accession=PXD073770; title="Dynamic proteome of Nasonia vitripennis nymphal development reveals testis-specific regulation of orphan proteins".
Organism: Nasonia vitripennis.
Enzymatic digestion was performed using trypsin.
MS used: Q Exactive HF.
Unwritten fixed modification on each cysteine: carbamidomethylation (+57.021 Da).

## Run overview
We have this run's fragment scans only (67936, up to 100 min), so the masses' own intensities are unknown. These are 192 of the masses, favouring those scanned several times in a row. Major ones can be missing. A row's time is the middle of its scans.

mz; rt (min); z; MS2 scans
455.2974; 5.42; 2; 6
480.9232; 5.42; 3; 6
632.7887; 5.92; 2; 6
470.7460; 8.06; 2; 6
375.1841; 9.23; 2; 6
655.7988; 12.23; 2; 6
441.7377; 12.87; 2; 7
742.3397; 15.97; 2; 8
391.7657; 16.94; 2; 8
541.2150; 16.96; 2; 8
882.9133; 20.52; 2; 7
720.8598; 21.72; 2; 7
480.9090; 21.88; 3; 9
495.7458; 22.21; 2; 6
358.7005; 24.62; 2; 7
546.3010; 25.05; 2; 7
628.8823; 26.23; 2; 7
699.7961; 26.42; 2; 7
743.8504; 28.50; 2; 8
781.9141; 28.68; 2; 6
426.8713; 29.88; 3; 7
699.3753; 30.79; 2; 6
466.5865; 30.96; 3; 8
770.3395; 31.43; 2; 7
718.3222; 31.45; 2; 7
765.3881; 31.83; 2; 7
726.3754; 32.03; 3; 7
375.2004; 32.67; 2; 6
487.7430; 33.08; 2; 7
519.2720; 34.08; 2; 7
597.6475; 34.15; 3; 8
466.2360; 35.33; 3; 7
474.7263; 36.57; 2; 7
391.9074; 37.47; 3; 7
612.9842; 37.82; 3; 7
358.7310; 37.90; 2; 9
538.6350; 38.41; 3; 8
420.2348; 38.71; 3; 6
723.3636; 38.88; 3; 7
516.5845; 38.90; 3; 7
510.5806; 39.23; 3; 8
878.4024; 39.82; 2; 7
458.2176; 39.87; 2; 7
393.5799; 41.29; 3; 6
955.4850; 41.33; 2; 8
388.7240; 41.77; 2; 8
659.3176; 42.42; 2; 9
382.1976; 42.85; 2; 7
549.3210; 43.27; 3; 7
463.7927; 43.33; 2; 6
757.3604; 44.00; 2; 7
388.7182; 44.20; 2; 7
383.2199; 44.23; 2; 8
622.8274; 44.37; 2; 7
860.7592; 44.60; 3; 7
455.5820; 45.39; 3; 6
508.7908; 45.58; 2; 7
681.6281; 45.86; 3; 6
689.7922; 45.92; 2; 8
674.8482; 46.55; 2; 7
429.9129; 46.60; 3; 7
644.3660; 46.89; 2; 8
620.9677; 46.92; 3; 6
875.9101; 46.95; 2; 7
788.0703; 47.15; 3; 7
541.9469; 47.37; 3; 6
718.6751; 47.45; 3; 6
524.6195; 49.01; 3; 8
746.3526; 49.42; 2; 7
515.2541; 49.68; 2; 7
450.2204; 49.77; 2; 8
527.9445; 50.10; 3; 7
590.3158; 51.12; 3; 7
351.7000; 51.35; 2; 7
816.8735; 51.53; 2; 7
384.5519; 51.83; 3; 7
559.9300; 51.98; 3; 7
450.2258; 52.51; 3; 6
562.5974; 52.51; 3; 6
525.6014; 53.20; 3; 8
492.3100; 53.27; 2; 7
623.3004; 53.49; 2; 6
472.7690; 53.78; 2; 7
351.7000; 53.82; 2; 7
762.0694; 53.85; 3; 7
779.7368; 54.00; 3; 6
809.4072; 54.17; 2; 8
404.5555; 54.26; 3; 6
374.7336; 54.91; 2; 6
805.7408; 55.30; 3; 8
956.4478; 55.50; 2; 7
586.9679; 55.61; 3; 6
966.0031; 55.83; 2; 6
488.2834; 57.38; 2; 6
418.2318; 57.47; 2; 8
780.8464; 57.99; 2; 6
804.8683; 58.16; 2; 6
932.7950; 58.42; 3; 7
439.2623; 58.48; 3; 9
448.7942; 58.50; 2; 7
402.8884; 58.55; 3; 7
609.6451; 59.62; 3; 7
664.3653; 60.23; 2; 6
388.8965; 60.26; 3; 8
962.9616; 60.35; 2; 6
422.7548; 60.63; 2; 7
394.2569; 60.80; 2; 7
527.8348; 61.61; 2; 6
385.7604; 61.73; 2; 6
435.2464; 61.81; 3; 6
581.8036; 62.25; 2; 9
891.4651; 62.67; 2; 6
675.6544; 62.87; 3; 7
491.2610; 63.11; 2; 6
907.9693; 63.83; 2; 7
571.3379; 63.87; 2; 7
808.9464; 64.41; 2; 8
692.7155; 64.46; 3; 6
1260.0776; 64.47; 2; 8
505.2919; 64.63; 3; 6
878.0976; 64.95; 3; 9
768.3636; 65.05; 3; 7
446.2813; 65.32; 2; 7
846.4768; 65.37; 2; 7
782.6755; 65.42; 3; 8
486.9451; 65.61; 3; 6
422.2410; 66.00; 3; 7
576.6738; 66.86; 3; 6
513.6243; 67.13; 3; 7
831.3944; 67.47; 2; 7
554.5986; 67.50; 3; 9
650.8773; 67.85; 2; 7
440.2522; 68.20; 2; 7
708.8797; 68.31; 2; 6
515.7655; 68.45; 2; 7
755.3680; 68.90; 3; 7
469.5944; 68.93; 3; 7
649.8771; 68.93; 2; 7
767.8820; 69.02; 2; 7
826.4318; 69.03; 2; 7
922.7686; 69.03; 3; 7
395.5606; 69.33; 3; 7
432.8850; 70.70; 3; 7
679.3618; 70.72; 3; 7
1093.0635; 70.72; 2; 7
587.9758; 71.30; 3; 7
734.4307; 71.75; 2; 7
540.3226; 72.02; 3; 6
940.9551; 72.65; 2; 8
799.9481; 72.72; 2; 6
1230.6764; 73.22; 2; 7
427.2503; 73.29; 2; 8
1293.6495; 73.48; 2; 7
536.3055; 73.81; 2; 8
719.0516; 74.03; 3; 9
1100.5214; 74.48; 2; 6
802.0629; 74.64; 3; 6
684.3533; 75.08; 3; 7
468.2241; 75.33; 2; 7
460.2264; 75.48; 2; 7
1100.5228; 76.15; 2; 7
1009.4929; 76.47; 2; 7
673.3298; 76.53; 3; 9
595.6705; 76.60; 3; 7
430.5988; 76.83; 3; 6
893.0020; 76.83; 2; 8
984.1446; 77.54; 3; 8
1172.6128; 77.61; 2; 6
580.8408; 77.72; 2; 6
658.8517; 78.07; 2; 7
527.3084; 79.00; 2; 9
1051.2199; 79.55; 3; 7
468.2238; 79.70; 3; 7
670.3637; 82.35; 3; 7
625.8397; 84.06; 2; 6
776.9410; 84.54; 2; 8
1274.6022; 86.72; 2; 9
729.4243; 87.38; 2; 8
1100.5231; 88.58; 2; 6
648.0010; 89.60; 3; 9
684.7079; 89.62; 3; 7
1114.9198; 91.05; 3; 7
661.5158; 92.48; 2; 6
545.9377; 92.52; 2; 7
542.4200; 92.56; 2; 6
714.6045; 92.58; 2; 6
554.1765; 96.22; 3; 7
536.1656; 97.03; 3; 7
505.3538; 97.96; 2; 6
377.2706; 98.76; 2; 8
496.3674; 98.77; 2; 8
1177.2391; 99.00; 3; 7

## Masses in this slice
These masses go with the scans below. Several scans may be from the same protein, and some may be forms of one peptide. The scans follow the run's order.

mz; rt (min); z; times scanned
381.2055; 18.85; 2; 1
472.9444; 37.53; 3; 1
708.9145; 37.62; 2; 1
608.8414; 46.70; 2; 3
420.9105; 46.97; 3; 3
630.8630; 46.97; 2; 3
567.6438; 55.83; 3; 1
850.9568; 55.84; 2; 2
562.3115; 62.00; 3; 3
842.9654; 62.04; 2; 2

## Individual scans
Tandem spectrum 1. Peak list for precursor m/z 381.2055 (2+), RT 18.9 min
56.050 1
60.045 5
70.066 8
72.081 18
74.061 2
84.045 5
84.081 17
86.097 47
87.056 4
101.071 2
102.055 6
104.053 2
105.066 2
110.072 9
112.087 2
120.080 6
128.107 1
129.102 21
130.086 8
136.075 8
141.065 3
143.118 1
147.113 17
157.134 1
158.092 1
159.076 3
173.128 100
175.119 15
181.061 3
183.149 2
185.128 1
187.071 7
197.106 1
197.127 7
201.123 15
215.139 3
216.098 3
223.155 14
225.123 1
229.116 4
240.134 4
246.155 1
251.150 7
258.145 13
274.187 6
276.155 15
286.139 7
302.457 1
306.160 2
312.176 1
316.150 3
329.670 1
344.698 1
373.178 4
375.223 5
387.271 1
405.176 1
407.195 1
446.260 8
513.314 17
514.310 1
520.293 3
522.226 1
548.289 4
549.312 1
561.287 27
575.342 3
Interpreted peaks:
147.113,y1
276.155,y2
375.223,y3
446.260,y4
561.287,y5
201.123,b2
316.150,b3
129.102,y1-H2O
130.086,y1-NH3
258.145,y2-H2O
60.045,a1
173.128,a2
159.076,DA-CO internal
187.071,DA internal
229.116,LD internal
286.139,DAV internal
72.081,imm V
84.045,imm E-H2O
84.081,imm K-NH3
86.097,imm L/I
102.055,imm E
Candidate sequences: {"SLDAVEK": "99%"}
Protein: Oligomycin sensitivity conferral protein (100117146, A0A7M6UP33)

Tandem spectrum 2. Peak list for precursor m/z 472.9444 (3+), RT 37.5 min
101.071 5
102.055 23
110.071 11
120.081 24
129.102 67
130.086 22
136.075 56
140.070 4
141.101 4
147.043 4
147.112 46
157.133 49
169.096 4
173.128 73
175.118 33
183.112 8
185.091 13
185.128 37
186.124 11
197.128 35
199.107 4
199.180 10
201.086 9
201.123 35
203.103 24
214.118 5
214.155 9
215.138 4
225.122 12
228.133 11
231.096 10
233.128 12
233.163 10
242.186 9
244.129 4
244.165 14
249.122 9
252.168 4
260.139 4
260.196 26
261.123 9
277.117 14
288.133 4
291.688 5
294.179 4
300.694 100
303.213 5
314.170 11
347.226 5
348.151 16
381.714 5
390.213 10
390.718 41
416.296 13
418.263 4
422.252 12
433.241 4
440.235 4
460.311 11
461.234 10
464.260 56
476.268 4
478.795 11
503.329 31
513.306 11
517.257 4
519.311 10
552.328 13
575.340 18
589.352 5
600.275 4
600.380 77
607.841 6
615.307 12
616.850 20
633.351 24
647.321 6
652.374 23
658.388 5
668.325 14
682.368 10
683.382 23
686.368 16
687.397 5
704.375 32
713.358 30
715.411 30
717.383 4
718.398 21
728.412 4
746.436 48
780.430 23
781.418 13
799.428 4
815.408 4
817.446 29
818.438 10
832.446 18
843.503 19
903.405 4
Interpreted peaks:
175.118,y1
303.213,y2
416.296,y3
503.329,y4
252.168,y4^2
600.380,y5
300.694,y5^2
715.411,y6
843.503,y7
422.252,y7^2
478.795,y8^2
552.328,y9^2
616.850,y10^2
652.374,y11^2
185.128,b2
314.170,b3
461.234,b4
817.446,b7
291.688,y5-H2O^2
607.841,y10-H2O^2
799.428,b7-H2O
157.133,a2
433.241,a4
348.151,AEF internal
102.055,imm E
120.081,imm F
Candidate sequences: {"LAEFIKDPSIKR": "99%"}
Protein: Oligomycin sensitivity conferral protein (100117146, A0A7M6UP33)
Probably co-isolated: TVISQALSK (2+, m/z 473.78): y1 147.112, b2 201.123, y3 347.226, y4 418.263, y6 633.351, y7 746.436

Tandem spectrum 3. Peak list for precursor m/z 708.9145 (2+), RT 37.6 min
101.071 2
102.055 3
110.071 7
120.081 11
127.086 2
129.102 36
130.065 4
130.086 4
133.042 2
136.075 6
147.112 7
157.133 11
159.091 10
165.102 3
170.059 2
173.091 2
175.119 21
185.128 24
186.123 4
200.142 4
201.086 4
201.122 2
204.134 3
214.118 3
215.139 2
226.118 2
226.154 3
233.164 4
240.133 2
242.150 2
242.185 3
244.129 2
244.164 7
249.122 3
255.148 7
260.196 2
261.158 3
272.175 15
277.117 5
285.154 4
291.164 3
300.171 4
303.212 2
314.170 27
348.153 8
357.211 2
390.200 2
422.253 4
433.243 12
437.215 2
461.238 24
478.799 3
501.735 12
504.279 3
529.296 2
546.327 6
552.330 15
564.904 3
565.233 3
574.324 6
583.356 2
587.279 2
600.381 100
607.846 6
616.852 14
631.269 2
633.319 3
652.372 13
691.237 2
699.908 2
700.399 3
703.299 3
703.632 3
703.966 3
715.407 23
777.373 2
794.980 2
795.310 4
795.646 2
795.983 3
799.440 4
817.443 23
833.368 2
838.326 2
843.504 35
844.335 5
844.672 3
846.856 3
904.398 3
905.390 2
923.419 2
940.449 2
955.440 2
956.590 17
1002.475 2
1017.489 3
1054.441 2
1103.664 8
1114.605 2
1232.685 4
Same neutral mass as scan 2, in a different charge state and at about the same time. Shared peaks include scan 2's y5, y6, y7, y7^2, y8^2, y9^2, y10^2 and y11^2.
Interpreted peaks:
175.119,y1
303.212,y2
600.381,y5
715.407,y6
843.504,y7
422.253,y7^2
956.590,y8
478.799,y8^2
1103.664,y9
552.330,y9^2
1232.685,y10
616.852,y10^2
652.372,y11^2
185.128,b2
314.170,b3
461.238,b4
574.324,b5
817.443,b7
1114.605,b10
583.356,y5-NH3
607.846,y10-H2O^2
799.440,b7-H2O
157.133,a2
433.243,a4
546.327,a5
699.908,prec-H2O^2
700.399,prec-NH3^2
173.091,AE-CO internal
201.086,AE internal
201.122,SI internal
233.164,FI-CO internal
242.185,IK internal
244.129,KD internal
249.122,EF-CO internal
261.158,FI internal
277.117,EF internal
348.153,AEF internal
357.211,IKD internal
390.200,EFI internal
504.279,FIKD internal
102.055,imm E
120.081,imm F
Candidate sequences: {"LAEFIKDPSIKR": "99%"}
Protein: Oligomycin sensitivity conferral protein (100117146, A0A7M6UP33)

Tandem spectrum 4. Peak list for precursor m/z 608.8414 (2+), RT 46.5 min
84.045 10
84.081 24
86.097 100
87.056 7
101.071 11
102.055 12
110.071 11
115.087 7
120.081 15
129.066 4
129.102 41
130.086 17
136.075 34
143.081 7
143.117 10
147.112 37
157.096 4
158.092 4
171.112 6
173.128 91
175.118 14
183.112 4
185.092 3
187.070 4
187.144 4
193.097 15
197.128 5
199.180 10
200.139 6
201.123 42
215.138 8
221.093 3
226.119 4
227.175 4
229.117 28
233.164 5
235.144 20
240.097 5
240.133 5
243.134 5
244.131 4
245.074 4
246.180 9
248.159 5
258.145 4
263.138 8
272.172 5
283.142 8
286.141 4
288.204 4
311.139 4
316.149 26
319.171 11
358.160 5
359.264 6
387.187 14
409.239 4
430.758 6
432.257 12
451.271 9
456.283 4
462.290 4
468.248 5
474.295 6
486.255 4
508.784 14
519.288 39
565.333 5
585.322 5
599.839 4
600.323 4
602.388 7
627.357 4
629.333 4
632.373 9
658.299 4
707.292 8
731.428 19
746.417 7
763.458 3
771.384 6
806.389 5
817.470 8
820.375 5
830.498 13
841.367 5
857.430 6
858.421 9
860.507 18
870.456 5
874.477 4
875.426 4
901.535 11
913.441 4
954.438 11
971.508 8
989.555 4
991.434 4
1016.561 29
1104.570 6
Compared with scan 1, the neutral mass is about 455.27 Da heavier. Recurring here: scan 1's b2, b3 and y1. Moved by the same mass: that scan's y2 to 731.428 (y6 here), y3 to 830.498 (y7 here), y4 to 901.535 (y8 here), y5 to 1016.561 (y9 here).
Interpreted peaks:
147.112,y1
246.180,y2
359.264,y3
474.295,y4
602.388,y5
731.428,y6
830.498,y7
901.535,y8
451.271,y8^2
1016.561,y9
508.784,y9^2
565.333,y10^2
201.123,b2
316.149,b3
387.187,b4
486.255,b5
858.421,b8
971.508,b9
129.102,y1-H2O
130.086,y1-NH3
456.283,y4-H2O
183.112,b2-H2O
468.248,b5-H2O
173.128,a2
599.839,prec-H2O^2
600.323,prec-NH3^2
143.117,AV-CO internal
171.112,AV internal
187.070,DA internal
229.117,LD internal
240.133,EK-H2O internal
244.131,KD internal
258.145,EK internal
286.141,DAV internal
84.045,imm E-H2O
84.081,imm K-NH3
86.097,imm L/I
102.055,imm E
Candidate sequences: {"SLDAVEKDLVK": "99%"}
Protein: Oligomycin sensitivity conferral protein (100117146, A0A7M6UP33)

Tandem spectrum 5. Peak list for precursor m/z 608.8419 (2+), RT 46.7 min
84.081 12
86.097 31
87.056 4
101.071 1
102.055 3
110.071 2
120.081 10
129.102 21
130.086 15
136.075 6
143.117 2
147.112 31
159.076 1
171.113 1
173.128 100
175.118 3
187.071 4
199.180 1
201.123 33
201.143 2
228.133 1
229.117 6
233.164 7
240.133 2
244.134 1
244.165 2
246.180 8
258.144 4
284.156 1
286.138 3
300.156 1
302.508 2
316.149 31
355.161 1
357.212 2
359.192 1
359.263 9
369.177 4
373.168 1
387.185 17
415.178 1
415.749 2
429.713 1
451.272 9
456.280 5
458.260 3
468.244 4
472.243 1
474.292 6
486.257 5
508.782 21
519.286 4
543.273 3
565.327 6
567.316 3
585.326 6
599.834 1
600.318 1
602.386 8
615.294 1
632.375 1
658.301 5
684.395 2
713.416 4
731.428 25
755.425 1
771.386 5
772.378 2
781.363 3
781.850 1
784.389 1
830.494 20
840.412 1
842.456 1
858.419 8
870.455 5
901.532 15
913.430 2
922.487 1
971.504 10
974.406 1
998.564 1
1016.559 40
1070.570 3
The same precursor as scan 4 and at about the same time. Recurring here: that scan's y5, y6, y7, y8, y8^2, y9, y9^2 and y10^2.
Interpreted peaks:
147.112,y1
246.180,y2
359.263,y3
474.292,y4
602.386,y5
731.428,y6
830.494,y7
415.749,y7^2
901.532,y8
451.272,y8^2
1016.559,y9
508.782,y9^2
565.327,y10^2
201.123,b2
316.149,b3
387.185,b4
486.257,b5
615.294,b6
858.419,b8
429.713,b8^2
971.504,b9
1070.570,b10
129.102,y1-H2O
130.086,y1-NH3
456.280,y4-H2O
713.416,y6-H2O
357.212,y6-H2O^2
369.177,b4-H2O
468.244,b5-H2O
840.412,b8-H2O
173.128,a2
359.192,a4
458.260,a5
599.834,prec-H2O^2
143.117,AV-CO internal
159.076,DA-CO internal
171.113,AV internal
187.071,DA internal
229.117,LD internal
240.133,EK-H2O internal
258.144,EK internal
286.138,DAV internal
300.156,LDA internal
355.161,EKD-H2O internal
373.168,EKD internal
415.178,DAVE internal
84.081,imm K-NH3
86.097,imm L/I
102.055,imm E
Candidate sequences: {"SLDAVEKDLVK": "99%"}
Protein: Oligomycin sensitivity conferral protein (100117146, A0A7M6UP33)

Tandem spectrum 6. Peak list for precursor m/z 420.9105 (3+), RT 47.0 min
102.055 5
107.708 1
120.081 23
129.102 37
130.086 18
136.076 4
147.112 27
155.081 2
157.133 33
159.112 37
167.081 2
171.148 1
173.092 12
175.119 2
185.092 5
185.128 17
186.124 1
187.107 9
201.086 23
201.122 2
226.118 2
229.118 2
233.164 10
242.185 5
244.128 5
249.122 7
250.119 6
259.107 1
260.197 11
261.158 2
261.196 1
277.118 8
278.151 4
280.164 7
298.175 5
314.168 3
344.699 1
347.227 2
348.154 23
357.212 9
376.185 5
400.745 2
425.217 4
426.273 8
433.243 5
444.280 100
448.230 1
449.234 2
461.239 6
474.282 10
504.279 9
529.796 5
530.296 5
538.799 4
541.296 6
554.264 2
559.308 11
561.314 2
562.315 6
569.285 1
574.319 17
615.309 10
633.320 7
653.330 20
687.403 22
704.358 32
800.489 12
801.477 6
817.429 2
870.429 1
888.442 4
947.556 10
Relative to scan 2, this peptide measures about 156.10 Da lighter. Recurring here: that scan's b2, b3 and b4. Moved by the same mass: that scan's y2 to 147.112 (y1 here), y3 to 260.197 (y2 here), y4 to 347.227 (y3 here), y5 to 444.280 (y4 here), y6 to 559.308 (y5 here).
Interpreted peaks:
147.112,y1
260.197,y2
347.227,y3
444.280,y4
559.308,y5
687.403,y6
800.489,y7
400.745,y7^2
947.556,y8
474.282,y8^2
538.799,y9^2
185.128,b2
314.168,b3
461.239,b4
574.319,b5
129.102,y1-H2O
130.086,y1-NH3
242.185,y2-H2O
426.273,y4-H2O
541.296,y5-H2O
529.796,y9-H2O^2
530.296,y9-NH3^2
449.234,b8-NH3^2
157.133,a2
433.243,a4
167.081,PS-H2O internal
173.092,AE-CO internal
185.092,PS internal
201.086,AE internal
201.122,SI internal
233.164,FI-CO internal
244.128,KD internal
249.122,EF-CO internal
259.107,EF-H2O internal
261.158,FI internal
277.118,EF internal
280.164,PSI-H2O internal
298.175,PSI internal
348.154,AEF internal
357.212,IKD internal
504.279,FIKD internal
102.055,imm E
120.081,imm F
Candidate sequences: {"LAEFIKDPSIK": "99%"}
Protein: Oligomycin sensitivity conferral protein (100117146, A0A7M6UP33)

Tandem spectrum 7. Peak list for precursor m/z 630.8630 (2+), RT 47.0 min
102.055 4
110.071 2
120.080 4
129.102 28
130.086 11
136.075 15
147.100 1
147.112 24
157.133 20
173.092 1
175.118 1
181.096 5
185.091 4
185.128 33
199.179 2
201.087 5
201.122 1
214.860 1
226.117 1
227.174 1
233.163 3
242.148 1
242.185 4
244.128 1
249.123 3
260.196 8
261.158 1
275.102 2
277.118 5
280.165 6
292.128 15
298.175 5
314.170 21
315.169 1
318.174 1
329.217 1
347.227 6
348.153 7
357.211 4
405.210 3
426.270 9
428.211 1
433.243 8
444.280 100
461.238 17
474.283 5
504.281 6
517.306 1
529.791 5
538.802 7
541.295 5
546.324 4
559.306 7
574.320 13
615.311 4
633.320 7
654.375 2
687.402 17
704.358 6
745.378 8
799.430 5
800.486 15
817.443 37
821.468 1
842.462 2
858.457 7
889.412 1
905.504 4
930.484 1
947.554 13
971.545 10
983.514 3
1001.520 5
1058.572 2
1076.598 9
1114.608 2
Same neutral mass as scan 6, in a different charge state and at about the same time. The peaks in common include that scan's y3, y4, y5, y6, y7, y8, y8^2 and y9^2.
Interpreted peaks:
147.112,y1
260.196,y2
347.227,y3
444.280,y4
559.306,y5
687.402,y6
800.486,y7
947.554,y8
474.283,y8^2
1076.598,y9
538.802,y9^2
185.128,b2
314.170,b3
461.238,b4
574.320,b5
817.443,b7
1001.520,b9
1114.608,b10
129.102,y1-H2O
130.086,y1-NH3
242.185,y2-H2O
329.217,y3-H2O
426.270,y4-H2O
541.295,y5-H2O
529.791,y9-H2O^2
799.430,b7-H2O
983.514,b9-H2O
157.133,a2
433.243,a4
546.324,a5
173.092,AE-CO internal
185.091,PS internal
201.087,AE internal
201.122,SI internal
233.163,FI-CO internal
244.128,KD internal
249.123,EF-CO internal
261.158,FI internal
277.118,EF internal
280.165,PSI-H2O internal
298.175,PSI internal
348.153,AEF internal
357.211,IKD internal
428.211,KDPS internal
504.281,FIKD internal
102.055,imm E
120.080,imm F
Candidate sequences: {"LAEFIKDPSIK": "99%"}
Protein: Oligomycin sensitivity conferral protein (100117146, A0A7M6UP33)

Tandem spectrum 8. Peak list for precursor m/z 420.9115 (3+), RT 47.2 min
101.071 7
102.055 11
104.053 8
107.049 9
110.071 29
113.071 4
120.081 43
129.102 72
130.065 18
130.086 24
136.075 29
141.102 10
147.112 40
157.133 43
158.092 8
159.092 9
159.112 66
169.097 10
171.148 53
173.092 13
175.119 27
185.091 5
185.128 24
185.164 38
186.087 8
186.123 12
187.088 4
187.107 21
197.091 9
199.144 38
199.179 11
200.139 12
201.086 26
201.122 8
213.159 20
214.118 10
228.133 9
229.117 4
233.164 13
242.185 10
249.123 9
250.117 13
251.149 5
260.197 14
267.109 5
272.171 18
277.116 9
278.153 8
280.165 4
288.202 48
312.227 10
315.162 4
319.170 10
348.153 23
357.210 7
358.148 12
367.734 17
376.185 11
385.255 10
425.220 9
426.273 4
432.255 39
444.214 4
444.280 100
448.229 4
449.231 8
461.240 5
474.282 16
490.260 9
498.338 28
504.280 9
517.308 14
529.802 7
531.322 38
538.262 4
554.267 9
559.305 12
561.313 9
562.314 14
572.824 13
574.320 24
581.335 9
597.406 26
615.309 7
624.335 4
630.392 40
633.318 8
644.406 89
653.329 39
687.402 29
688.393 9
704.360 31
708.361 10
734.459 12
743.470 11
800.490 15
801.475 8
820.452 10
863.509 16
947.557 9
The same neutral mass as scan 7, at another charge and at about the same time. Recurring here: that scan's y1, y2, y4, y5, y6, y7, y8 and y8^2.
Interpreted peaks:
147.112,y1
260.197,y2
444.280,y4
559.305,y5
687.402,y6
800.490,y7
947.557,y8
474.282,y8^2
185.128,b2
461.240,b4
574.320,b5
129.102,y1-H2O
130.086,y1-NH3
242.185,y2-H2O
426.273,y4-H2O
529.802,y9-H2O^2
157.133,a2
348.153,AEF internal
357.210,IKD internal
504.280,FIKD internal
102.055,imm E
120.081,imm F
Candidate sequences: {"LAEFIKDPSIK": "99%"}
Protein: Oligomycin sensitivity conferral protein (100117146, A0A7M6UP33)
Probably co-isolated: VVLVLSGR (2+, m/z 421.78): y1 175.119, b2 199.144, b3 312.227, y3 319.170, y4 432.255, y5 531.322, y6 644.406

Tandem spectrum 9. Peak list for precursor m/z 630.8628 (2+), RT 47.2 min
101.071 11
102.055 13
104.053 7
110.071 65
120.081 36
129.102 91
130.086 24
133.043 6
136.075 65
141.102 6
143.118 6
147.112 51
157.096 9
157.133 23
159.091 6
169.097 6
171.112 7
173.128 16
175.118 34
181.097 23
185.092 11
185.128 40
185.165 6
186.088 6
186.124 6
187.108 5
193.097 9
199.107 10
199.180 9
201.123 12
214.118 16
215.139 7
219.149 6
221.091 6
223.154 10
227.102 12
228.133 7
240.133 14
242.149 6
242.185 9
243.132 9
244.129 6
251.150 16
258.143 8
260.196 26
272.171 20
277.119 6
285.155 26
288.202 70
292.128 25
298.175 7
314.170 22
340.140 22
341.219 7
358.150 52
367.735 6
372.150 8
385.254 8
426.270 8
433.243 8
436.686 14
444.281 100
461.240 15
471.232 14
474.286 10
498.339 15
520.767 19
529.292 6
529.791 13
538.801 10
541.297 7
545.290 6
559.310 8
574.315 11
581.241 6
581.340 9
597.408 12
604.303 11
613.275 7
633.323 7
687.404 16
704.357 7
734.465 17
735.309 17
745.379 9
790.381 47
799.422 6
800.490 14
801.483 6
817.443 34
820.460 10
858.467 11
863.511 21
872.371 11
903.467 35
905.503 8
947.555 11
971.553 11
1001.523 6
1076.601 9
Same precursor as scan 7 and at about the same time. Recurring here: scan 7's y4, y5, y6, y7, y8, y8^2, y9 and y9^2.
Interpreted peaks:
147.112,y1
260.196,y2
444.281,y4
559.310,y5
687.404,y6
800.490,y7
947.555,y8
474.286,y8^2
1076.601,y9
538.801,y9^2
185.128,b2
314.170,b3
461.240,b4
574.315,b5
817.443,b7
1001.523,b9
129.102,y1-H2O
130.086,y1-NH3
242.185,y2-H2O
426.270,y4-H2O
541.297,y5-H2O
529.791,y9-H2O^2
799.422,b7-H2O
157.133,a2
433.243,a4
298.175,PSI internal
102.055,imm E
120.081,imm F
Candidate sequences: {"LAEFIKDPSIK": "99%"}
Protein: Oligomycin sensitivity conferral protein (100117146, A0A7M6UP33)

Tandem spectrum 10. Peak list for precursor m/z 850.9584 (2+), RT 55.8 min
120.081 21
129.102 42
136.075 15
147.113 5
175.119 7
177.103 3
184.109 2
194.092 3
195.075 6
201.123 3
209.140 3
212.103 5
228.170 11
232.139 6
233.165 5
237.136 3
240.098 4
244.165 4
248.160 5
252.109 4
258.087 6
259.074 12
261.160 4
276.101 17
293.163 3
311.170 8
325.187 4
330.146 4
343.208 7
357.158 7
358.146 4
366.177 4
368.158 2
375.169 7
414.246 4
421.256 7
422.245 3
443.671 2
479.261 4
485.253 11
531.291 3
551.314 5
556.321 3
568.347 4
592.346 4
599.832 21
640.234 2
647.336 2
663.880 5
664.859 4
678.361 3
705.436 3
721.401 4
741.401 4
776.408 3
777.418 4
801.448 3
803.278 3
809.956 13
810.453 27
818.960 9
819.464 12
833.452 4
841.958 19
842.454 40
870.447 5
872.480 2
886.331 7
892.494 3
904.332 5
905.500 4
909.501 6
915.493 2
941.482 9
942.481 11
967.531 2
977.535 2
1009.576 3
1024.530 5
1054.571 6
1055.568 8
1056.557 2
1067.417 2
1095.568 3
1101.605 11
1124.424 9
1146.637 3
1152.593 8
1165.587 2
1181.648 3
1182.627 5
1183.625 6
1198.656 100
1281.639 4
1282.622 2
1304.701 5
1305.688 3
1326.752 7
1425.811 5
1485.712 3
Interpreted peaks:
175.119,y1
232.139,y2
531.291,y5
678.361,y6
777.418,y7
1101.605,y10
551.314,y10^2
1198.656,y11
599.832,y11^2
1326.752,y12
663.880,y12^2
1425.811,y13
276.101,b2
375.169,b3
1181.648,y11-NH3
212.103,b2-CH4SO
258.087,b2-H2O
259.074,b2-NH3
311.170,b3-CH4SO
357.158,b3-H2O
358.146,b3-NH3
485.253,b4-H2O
818.960,prec-CH4SO^2
841.958,prec-H2O^2
842.454,prec-NH3^2
228.170,VK internal
325.187,PVQ internal
120.081,imm F
819.464,prec-CH4SO^2 13C
Candidate sequences: {"QM[+15.9949]VKPPVQVFGLEGR": "99%"}
Protein: Oligomycin sensitivity conferral protein (100117146, A0A7M6UP33)

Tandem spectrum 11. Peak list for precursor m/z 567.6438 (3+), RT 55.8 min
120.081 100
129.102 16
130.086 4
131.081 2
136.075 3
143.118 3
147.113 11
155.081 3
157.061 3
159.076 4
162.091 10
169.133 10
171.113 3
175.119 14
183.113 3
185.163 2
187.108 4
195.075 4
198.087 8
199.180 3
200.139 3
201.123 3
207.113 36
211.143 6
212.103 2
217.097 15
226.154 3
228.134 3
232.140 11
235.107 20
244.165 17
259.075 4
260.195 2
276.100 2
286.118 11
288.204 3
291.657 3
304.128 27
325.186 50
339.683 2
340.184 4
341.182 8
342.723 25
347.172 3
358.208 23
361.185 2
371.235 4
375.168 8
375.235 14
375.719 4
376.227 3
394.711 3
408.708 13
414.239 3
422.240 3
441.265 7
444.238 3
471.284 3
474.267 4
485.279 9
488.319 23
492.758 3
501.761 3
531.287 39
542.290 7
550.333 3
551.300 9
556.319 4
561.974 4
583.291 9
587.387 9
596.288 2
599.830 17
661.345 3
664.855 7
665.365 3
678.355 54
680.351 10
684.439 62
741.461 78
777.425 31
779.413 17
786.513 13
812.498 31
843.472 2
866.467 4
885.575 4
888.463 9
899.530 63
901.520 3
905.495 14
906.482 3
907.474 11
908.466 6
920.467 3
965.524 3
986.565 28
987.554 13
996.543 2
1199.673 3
Same neutral mass as scan 10, at another charge and at about the same time. The peaks in common include that scan's b2, b3, y1, y2, y5, y6, y7 and y11^2.
Interpreted peaks:
175.119,y1
232.140,y2
361.185,y3
474.267,y4
531.287,y5
678.355,y6
339.683,y6^2
777.425,y7
551.300,y10^2
599.830,y11^2
276.100,b2
375.168,b3
888.463,y8-NH3
444.238,y8-H2O^2
212.103,b2-CH4SO
259.075,b2-NH3
583.291,b5-NH3
291.657,b5-H2O^2
680.351,b6-NH3
340.184,b6-H2O^2
779.413,b7-NH3
906.482,b8-H2O
907.474,b8-NH3
347.172,a3
561.974,prec-NH3^3
325.186,PVQ internal
422.240,PPVQ internal
120.081,imm F
Candidate sequences: {"QM[+15.9949]VKPPVQVFGLEGR": "99%"}
Protein: Oligomycin sensitivity conferral protein (100117146, A0A7M6UP33)

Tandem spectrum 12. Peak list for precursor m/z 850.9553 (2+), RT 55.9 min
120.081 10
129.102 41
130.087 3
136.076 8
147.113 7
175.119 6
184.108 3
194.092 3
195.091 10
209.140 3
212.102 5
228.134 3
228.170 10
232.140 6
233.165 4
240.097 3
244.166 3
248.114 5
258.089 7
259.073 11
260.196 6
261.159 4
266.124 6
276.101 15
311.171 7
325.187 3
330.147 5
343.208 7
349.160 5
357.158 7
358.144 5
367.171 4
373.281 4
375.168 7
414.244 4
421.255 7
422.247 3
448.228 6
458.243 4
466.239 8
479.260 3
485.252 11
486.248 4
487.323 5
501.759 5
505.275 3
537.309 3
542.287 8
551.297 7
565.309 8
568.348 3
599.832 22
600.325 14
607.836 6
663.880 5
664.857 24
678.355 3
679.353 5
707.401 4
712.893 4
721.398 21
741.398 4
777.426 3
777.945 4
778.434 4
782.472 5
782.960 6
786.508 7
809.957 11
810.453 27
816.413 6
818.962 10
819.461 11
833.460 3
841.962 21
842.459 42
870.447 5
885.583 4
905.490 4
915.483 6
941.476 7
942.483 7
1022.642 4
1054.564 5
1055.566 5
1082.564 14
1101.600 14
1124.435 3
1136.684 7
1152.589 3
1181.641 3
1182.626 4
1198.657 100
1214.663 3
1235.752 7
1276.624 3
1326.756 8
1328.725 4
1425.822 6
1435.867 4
Same precursor as scan 10 and at about the same time. Shared peaks include that scan's y6, y7, y10, y11, y11^2, y12, y12^2 and y13.
Interpreted peaks:
175.119,y1
232.140,y2
678.355,y6
777.426,y7
905.490,y8
1101.600,y10
1198.657,y11
599.832,y11^2
1326.756,y12
663.880,y12^2
1425.822,y13
276.101,b2
375.168,b3
1181.641,y11-NH3
212.102,b2-CH4SO
258.089,b2-H2O
259.073,b2-NH3
311.171,b3-CH4SO
357.158,b3-H2O
358.144,b3-NH3
485.252,b4-H2O
679.353,b6-H2O
778.434,b7-H2O
818.962,prec-CH4SO^2
841.962,prec-H2O^2
228.134,VQ internal
228.170,VK internal
325.187,PVQ internal
120.081,imm F
819.461,prec-CH4SO^2 13C
842.459,prec-H2O^2 13C
Candidate sequences: {"QM[+15.9949]VKPPVQVFGLEGR": "99%"}
Protein: Oligomycin sensitivity conferral protein (100117146, A0A7M6UP33)

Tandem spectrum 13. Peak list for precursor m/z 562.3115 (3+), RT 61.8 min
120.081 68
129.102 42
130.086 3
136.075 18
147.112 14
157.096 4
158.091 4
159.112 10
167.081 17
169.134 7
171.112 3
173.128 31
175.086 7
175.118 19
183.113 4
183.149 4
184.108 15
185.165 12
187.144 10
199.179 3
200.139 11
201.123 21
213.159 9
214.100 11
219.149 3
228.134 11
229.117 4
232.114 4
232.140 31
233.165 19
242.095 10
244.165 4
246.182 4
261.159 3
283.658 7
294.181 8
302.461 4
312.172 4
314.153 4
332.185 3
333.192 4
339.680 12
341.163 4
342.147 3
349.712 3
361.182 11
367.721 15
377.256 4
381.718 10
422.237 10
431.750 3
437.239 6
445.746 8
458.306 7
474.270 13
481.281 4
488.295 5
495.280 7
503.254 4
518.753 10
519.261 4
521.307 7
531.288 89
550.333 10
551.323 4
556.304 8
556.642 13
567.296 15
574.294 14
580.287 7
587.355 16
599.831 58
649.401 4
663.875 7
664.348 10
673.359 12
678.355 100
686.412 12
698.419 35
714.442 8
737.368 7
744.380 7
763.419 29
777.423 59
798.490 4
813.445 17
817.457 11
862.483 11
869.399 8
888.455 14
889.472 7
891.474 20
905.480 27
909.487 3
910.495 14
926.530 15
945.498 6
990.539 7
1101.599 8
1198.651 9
Relative to scan 12, this peptide measures about 15.98 Da lighter. Recurring here: scan 12's y2, y6, y7, y8, y10, y11, y11^2 and y12^2.
Interpreted peaks:
175.118,y1
232.140,y2
361.182,y3
474.270,y4
531.288,y5
678.355,y6
339.680,y6^2
777.423,y7
905.480,y8
1101.599,y10
1198.651,y11
599.831,y11^2
663.875,y12^2
158.091,y1-NH3
888.455,y8-NH3
242.095,b2-H2O
341.163,b3-H2O
342.147,b3-NH3
567.296,b5-NH3
283.658,b5-H2O^2
664.348,b6-NH3
332.185,b6-H2O^2
763.419,b7-NH3
381.718,b7-H2O^2
891.474,b8-NH3
445.746,b8-H2O^2
990.539,b9-NH3
495.280,b9-H2O^2
232.114,a2
556.304,prec-H2O^3
171.112,GL internal
200.139,VQ-CO internal
228.134,VQ internal
294.181,PPV internal
422.237,PPVQ internal
521.307,PPVQV internal
120.081,imm F
556.642,prec-H2O^3 13C
Candidate sequences: {"QMVKPPVQVFGLEGR": "99%"}
Protein: Oligomycin sensitivity conferral protein (100117146, A0A7M6UP33)

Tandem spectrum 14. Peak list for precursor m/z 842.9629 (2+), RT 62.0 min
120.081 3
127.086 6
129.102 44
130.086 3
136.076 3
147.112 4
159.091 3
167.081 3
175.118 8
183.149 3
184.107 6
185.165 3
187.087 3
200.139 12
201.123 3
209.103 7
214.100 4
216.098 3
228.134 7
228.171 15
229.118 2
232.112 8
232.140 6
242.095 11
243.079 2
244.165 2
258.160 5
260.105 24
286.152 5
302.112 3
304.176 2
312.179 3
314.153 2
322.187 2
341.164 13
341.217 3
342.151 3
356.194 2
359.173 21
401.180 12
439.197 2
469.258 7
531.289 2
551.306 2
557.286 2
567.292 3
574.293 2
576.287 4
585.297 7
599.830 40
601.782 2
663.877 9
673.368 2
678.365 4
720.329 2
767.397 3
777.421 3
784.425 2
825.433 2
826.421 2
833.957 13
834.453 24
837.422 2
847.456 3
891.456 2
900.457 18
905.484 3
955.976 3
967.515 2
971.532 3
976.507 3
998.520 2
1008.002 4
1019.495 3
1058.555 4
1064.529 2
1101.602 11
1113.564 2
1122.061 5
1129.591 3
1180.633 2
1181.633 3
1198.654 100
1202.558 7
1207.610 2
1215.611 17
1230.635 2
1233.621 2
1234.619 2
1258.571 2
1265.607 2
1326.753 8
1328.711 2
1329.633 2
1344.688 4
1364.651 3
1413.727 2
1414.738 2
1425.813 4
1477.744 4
Same neutral mass as scan 13, in a different charge state and at about the same time. Recurring here: that scan's y2, y5, y7, y8, y10, y11, y11^2 and y12^2.
Interpreted peaks:
175.118,y1
232.140,y2
531.289,y5
777.421,y7
905.484,y8
1101.602,y10
551.306,y10^2
1198.654,y11
599.830,y11^2
1326.753,y12
663.877,y12^2
1425.813,y13
260.105,b2
359.173,b3
1180.633,y11-H2O
1181.633,y11-NH3
242.095,b2-H2O
243.079,b2-NH3
341.164,b3-H2O
342.151,b3-NH3
469.258,b4-H2O
567.292,b5-NH3
232.112,a2
833.957,prec-H2O^2
834.453,prec-NH3^2
200.139,VQ-CO internal
228.134,VQ internal
228.171,VK internal
120.081,imm F
Candidate sequences: {"QMVKPPVQVFGLEGR": "99%"}
Protein: Oligomycin sensitivity conferral protein (100117146, A0A7M6UP33)

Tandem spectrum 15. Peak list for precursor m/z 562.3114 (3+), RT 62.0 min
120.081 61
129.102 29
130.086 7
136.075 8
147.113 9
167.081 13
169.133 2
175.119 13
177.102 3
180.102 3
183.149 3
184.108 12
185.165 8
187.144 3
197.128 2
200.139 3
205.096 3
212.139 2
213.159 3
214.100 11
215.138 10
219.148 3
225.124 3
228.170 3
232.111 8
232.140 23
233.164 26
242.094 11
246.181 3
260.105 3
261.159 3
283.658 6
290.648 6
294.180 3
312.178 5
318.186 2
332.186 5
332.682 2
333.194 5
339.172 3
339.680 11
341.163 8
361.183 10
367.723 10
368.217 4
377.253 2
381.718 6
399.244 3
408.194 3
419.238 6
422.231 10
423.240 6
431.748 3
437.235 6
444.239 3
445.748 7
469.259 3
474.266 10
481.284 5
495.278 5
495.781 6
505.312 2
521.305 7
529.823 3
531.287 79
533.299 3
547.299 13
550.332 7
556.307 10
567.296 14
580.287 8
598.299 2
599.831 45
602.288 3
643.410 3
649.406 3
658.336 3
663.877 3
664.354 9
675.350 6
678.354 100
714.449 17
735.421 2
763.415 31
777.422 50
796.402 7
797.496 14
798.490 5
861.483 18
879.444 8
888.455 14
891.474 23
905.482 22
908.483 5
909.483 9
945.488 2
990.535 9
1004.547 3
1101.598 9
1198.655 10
Same precursor as scan 13 and at about the same time. The peaks in common include that scan's y6, y6^2, y7, y8, y10, y11, y11^2 and y12^2.
Interpreted peaks:
175.119,y1
232.140,y2
361.183,y3
474.266,y4
531.287,y5
678.354,y6
339.680,y6^2
777.422,y7
905.482,y8
1004.547,y9
1101.598,y10
1198.655,y11
599.831,y11^2
663.877,y12^2
260.105,b2
888.455,y8-NH3
444.239,y8-H2O^2
242.094,b2-H2O
341.163,b3-H2O
469.259,b4-H2O
567.296,b5-NH3
283.658,b5-H2O^2
332.186,b6-H2O^2
763.415,b7-NH3
381.718,b7-H2O^2
891.474,b8-NH3
445.748,b8-H2O^2
990.535,b9-NH3
495.278,b9-H2O^2
232.111,a2
556.307,prec-H2O^3
169.133,PV-CO internal
177.102,FG-CO internal
197.128,PV internal
205.096,FG internal
228.170,VK internal
294.180,PPV internal
521.305,PPVQV internal
120.081,imm F
495.781,b9-H2O^2 13C
Candidate sequences: {"QMVKPPVQVFGLEGR": "99%"}
Protein: Oligomycin sensitivity conferral protein (100117146, A0A7M6UP33)

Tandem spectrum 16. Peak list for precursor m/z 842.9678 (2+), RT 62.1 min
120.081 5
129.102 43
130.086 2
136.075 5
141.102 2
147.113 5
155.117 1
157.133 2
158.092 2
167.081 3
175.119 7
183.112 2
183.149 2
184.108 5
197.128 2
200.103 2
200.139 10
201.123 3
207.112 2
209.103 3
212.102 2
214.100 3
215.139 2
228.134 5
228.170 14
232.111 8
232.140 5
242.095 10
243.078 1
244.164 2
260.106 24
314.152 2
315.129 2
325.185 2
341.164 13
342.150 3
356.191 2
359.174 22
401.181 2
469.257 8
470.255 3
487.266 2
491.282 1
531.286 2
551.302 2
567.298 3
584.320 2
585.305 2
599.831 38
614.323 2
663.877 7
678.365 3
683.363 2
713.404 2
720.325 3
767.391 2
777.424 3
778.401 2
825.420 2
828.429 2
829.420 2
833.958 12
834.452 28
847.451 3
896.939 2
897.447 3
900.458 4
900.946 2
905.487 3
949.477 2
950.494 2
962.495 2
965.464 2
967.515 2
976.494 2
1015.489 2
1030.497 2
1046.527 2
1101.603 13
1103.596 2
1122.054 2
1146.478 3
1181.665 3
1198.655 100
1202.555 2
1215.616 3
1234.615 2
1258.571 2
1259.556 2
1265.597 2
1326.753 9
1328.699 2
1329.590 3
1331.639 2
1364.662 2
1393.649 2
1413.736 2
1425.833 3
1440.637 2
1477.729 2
Same neutral mass as scan 13, in a different charge state and at about the same time. The peaks in common include that scan's y2, y5, y7, y8, y10, y11, y11^2 and y12^2.
Interpreted peaks:
175.119,y1
232.140,y2
531.286,y5
777.424,y7
905.487,y8
1101.603,y10
551.302,y10^2
1198.655,y11
599.831,y11^2
1326.753,y12
663.877,y12^2
1425.833,y13
713.404,y13^2
260.106,b2
359.174,b3
487.266,b4
584.320,b5
158.092,y1-NH3
242.095,b2-H2O
243.078,b2-NH3
341.164,b3-H2O
342.150,b3-NH3
469.257,b4-H2O
567.298,b5-NH3
232.111,a2
833.958,prec-H2O^2
834.452,prec-NH3^2
197.128,PV internal
200.139,VQ-CO internal
228.134,VQ internal
228.170,VK internal
325.185,PVQ internal
120.081,imm F
Candidate sequences: {"QMVKPPVQVFGLEGR": "99%"}
Protein: Oligomycin sensitivity conferral protein (100117146, A0A7M6UP33)

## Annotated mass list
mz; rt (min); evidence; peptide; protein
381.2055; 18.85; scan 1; SLDAVEK; Oligomycin sensitivity conferral protein (A0A7M6UP33)
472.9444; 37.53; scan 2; LAEFIKDPSIKR; Oligomycin sensitivity conferral protein (A0A7M6UP33)
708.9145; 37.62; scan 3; LAEFIKDPSIKR; Oligomycin sensitivity conferral protein (A0A7M6UP33)
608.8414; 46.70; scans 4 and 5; SLDAVEKDLVK; Oligomycin sensitivity conferral protein (A0A7M6UP33)
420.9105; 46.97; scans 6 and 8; LAEFIKDPSIK; Oligomycin sensitivity conferral protein (A0A7M6UP33)
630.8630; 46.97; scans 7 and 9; LAEFIKDPSIK; Oligomycin sensitivity conferral protein (A0A7M6UP33)
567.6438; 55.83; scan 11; QM[+15.9949]VKPPVQVFGLEGR; Oligomycin sensitivity conferral protein (A0A7M6UP33)
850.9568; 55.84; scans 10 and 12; QM[+15.9949]VKPPVQVFGLEGR; Oligomycin sensitivity conferral protein (A0A7M6UP33)
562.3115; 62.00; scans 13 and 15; QMVKPPVQVFGLEGR; Oligomycin sensitivity conferral protein (A0A7M6UP33)
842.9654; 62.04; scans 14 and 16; QMVKPPVQVFGLEGR; Oligomycin sensitivity conferral protein (A0A7M6UP33)

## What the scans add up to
- Scans 1, 2, 3, 4, 5, 6, 7, 8, 9, 10, 11, 12, 13, 14, 15 and 16: 5 peptides of Oligomycin sensitivity conferral protein (100117146, A0A7M6UP33). These scans cover residues 21-35, 49-59 and 70-81 of its 207 residues.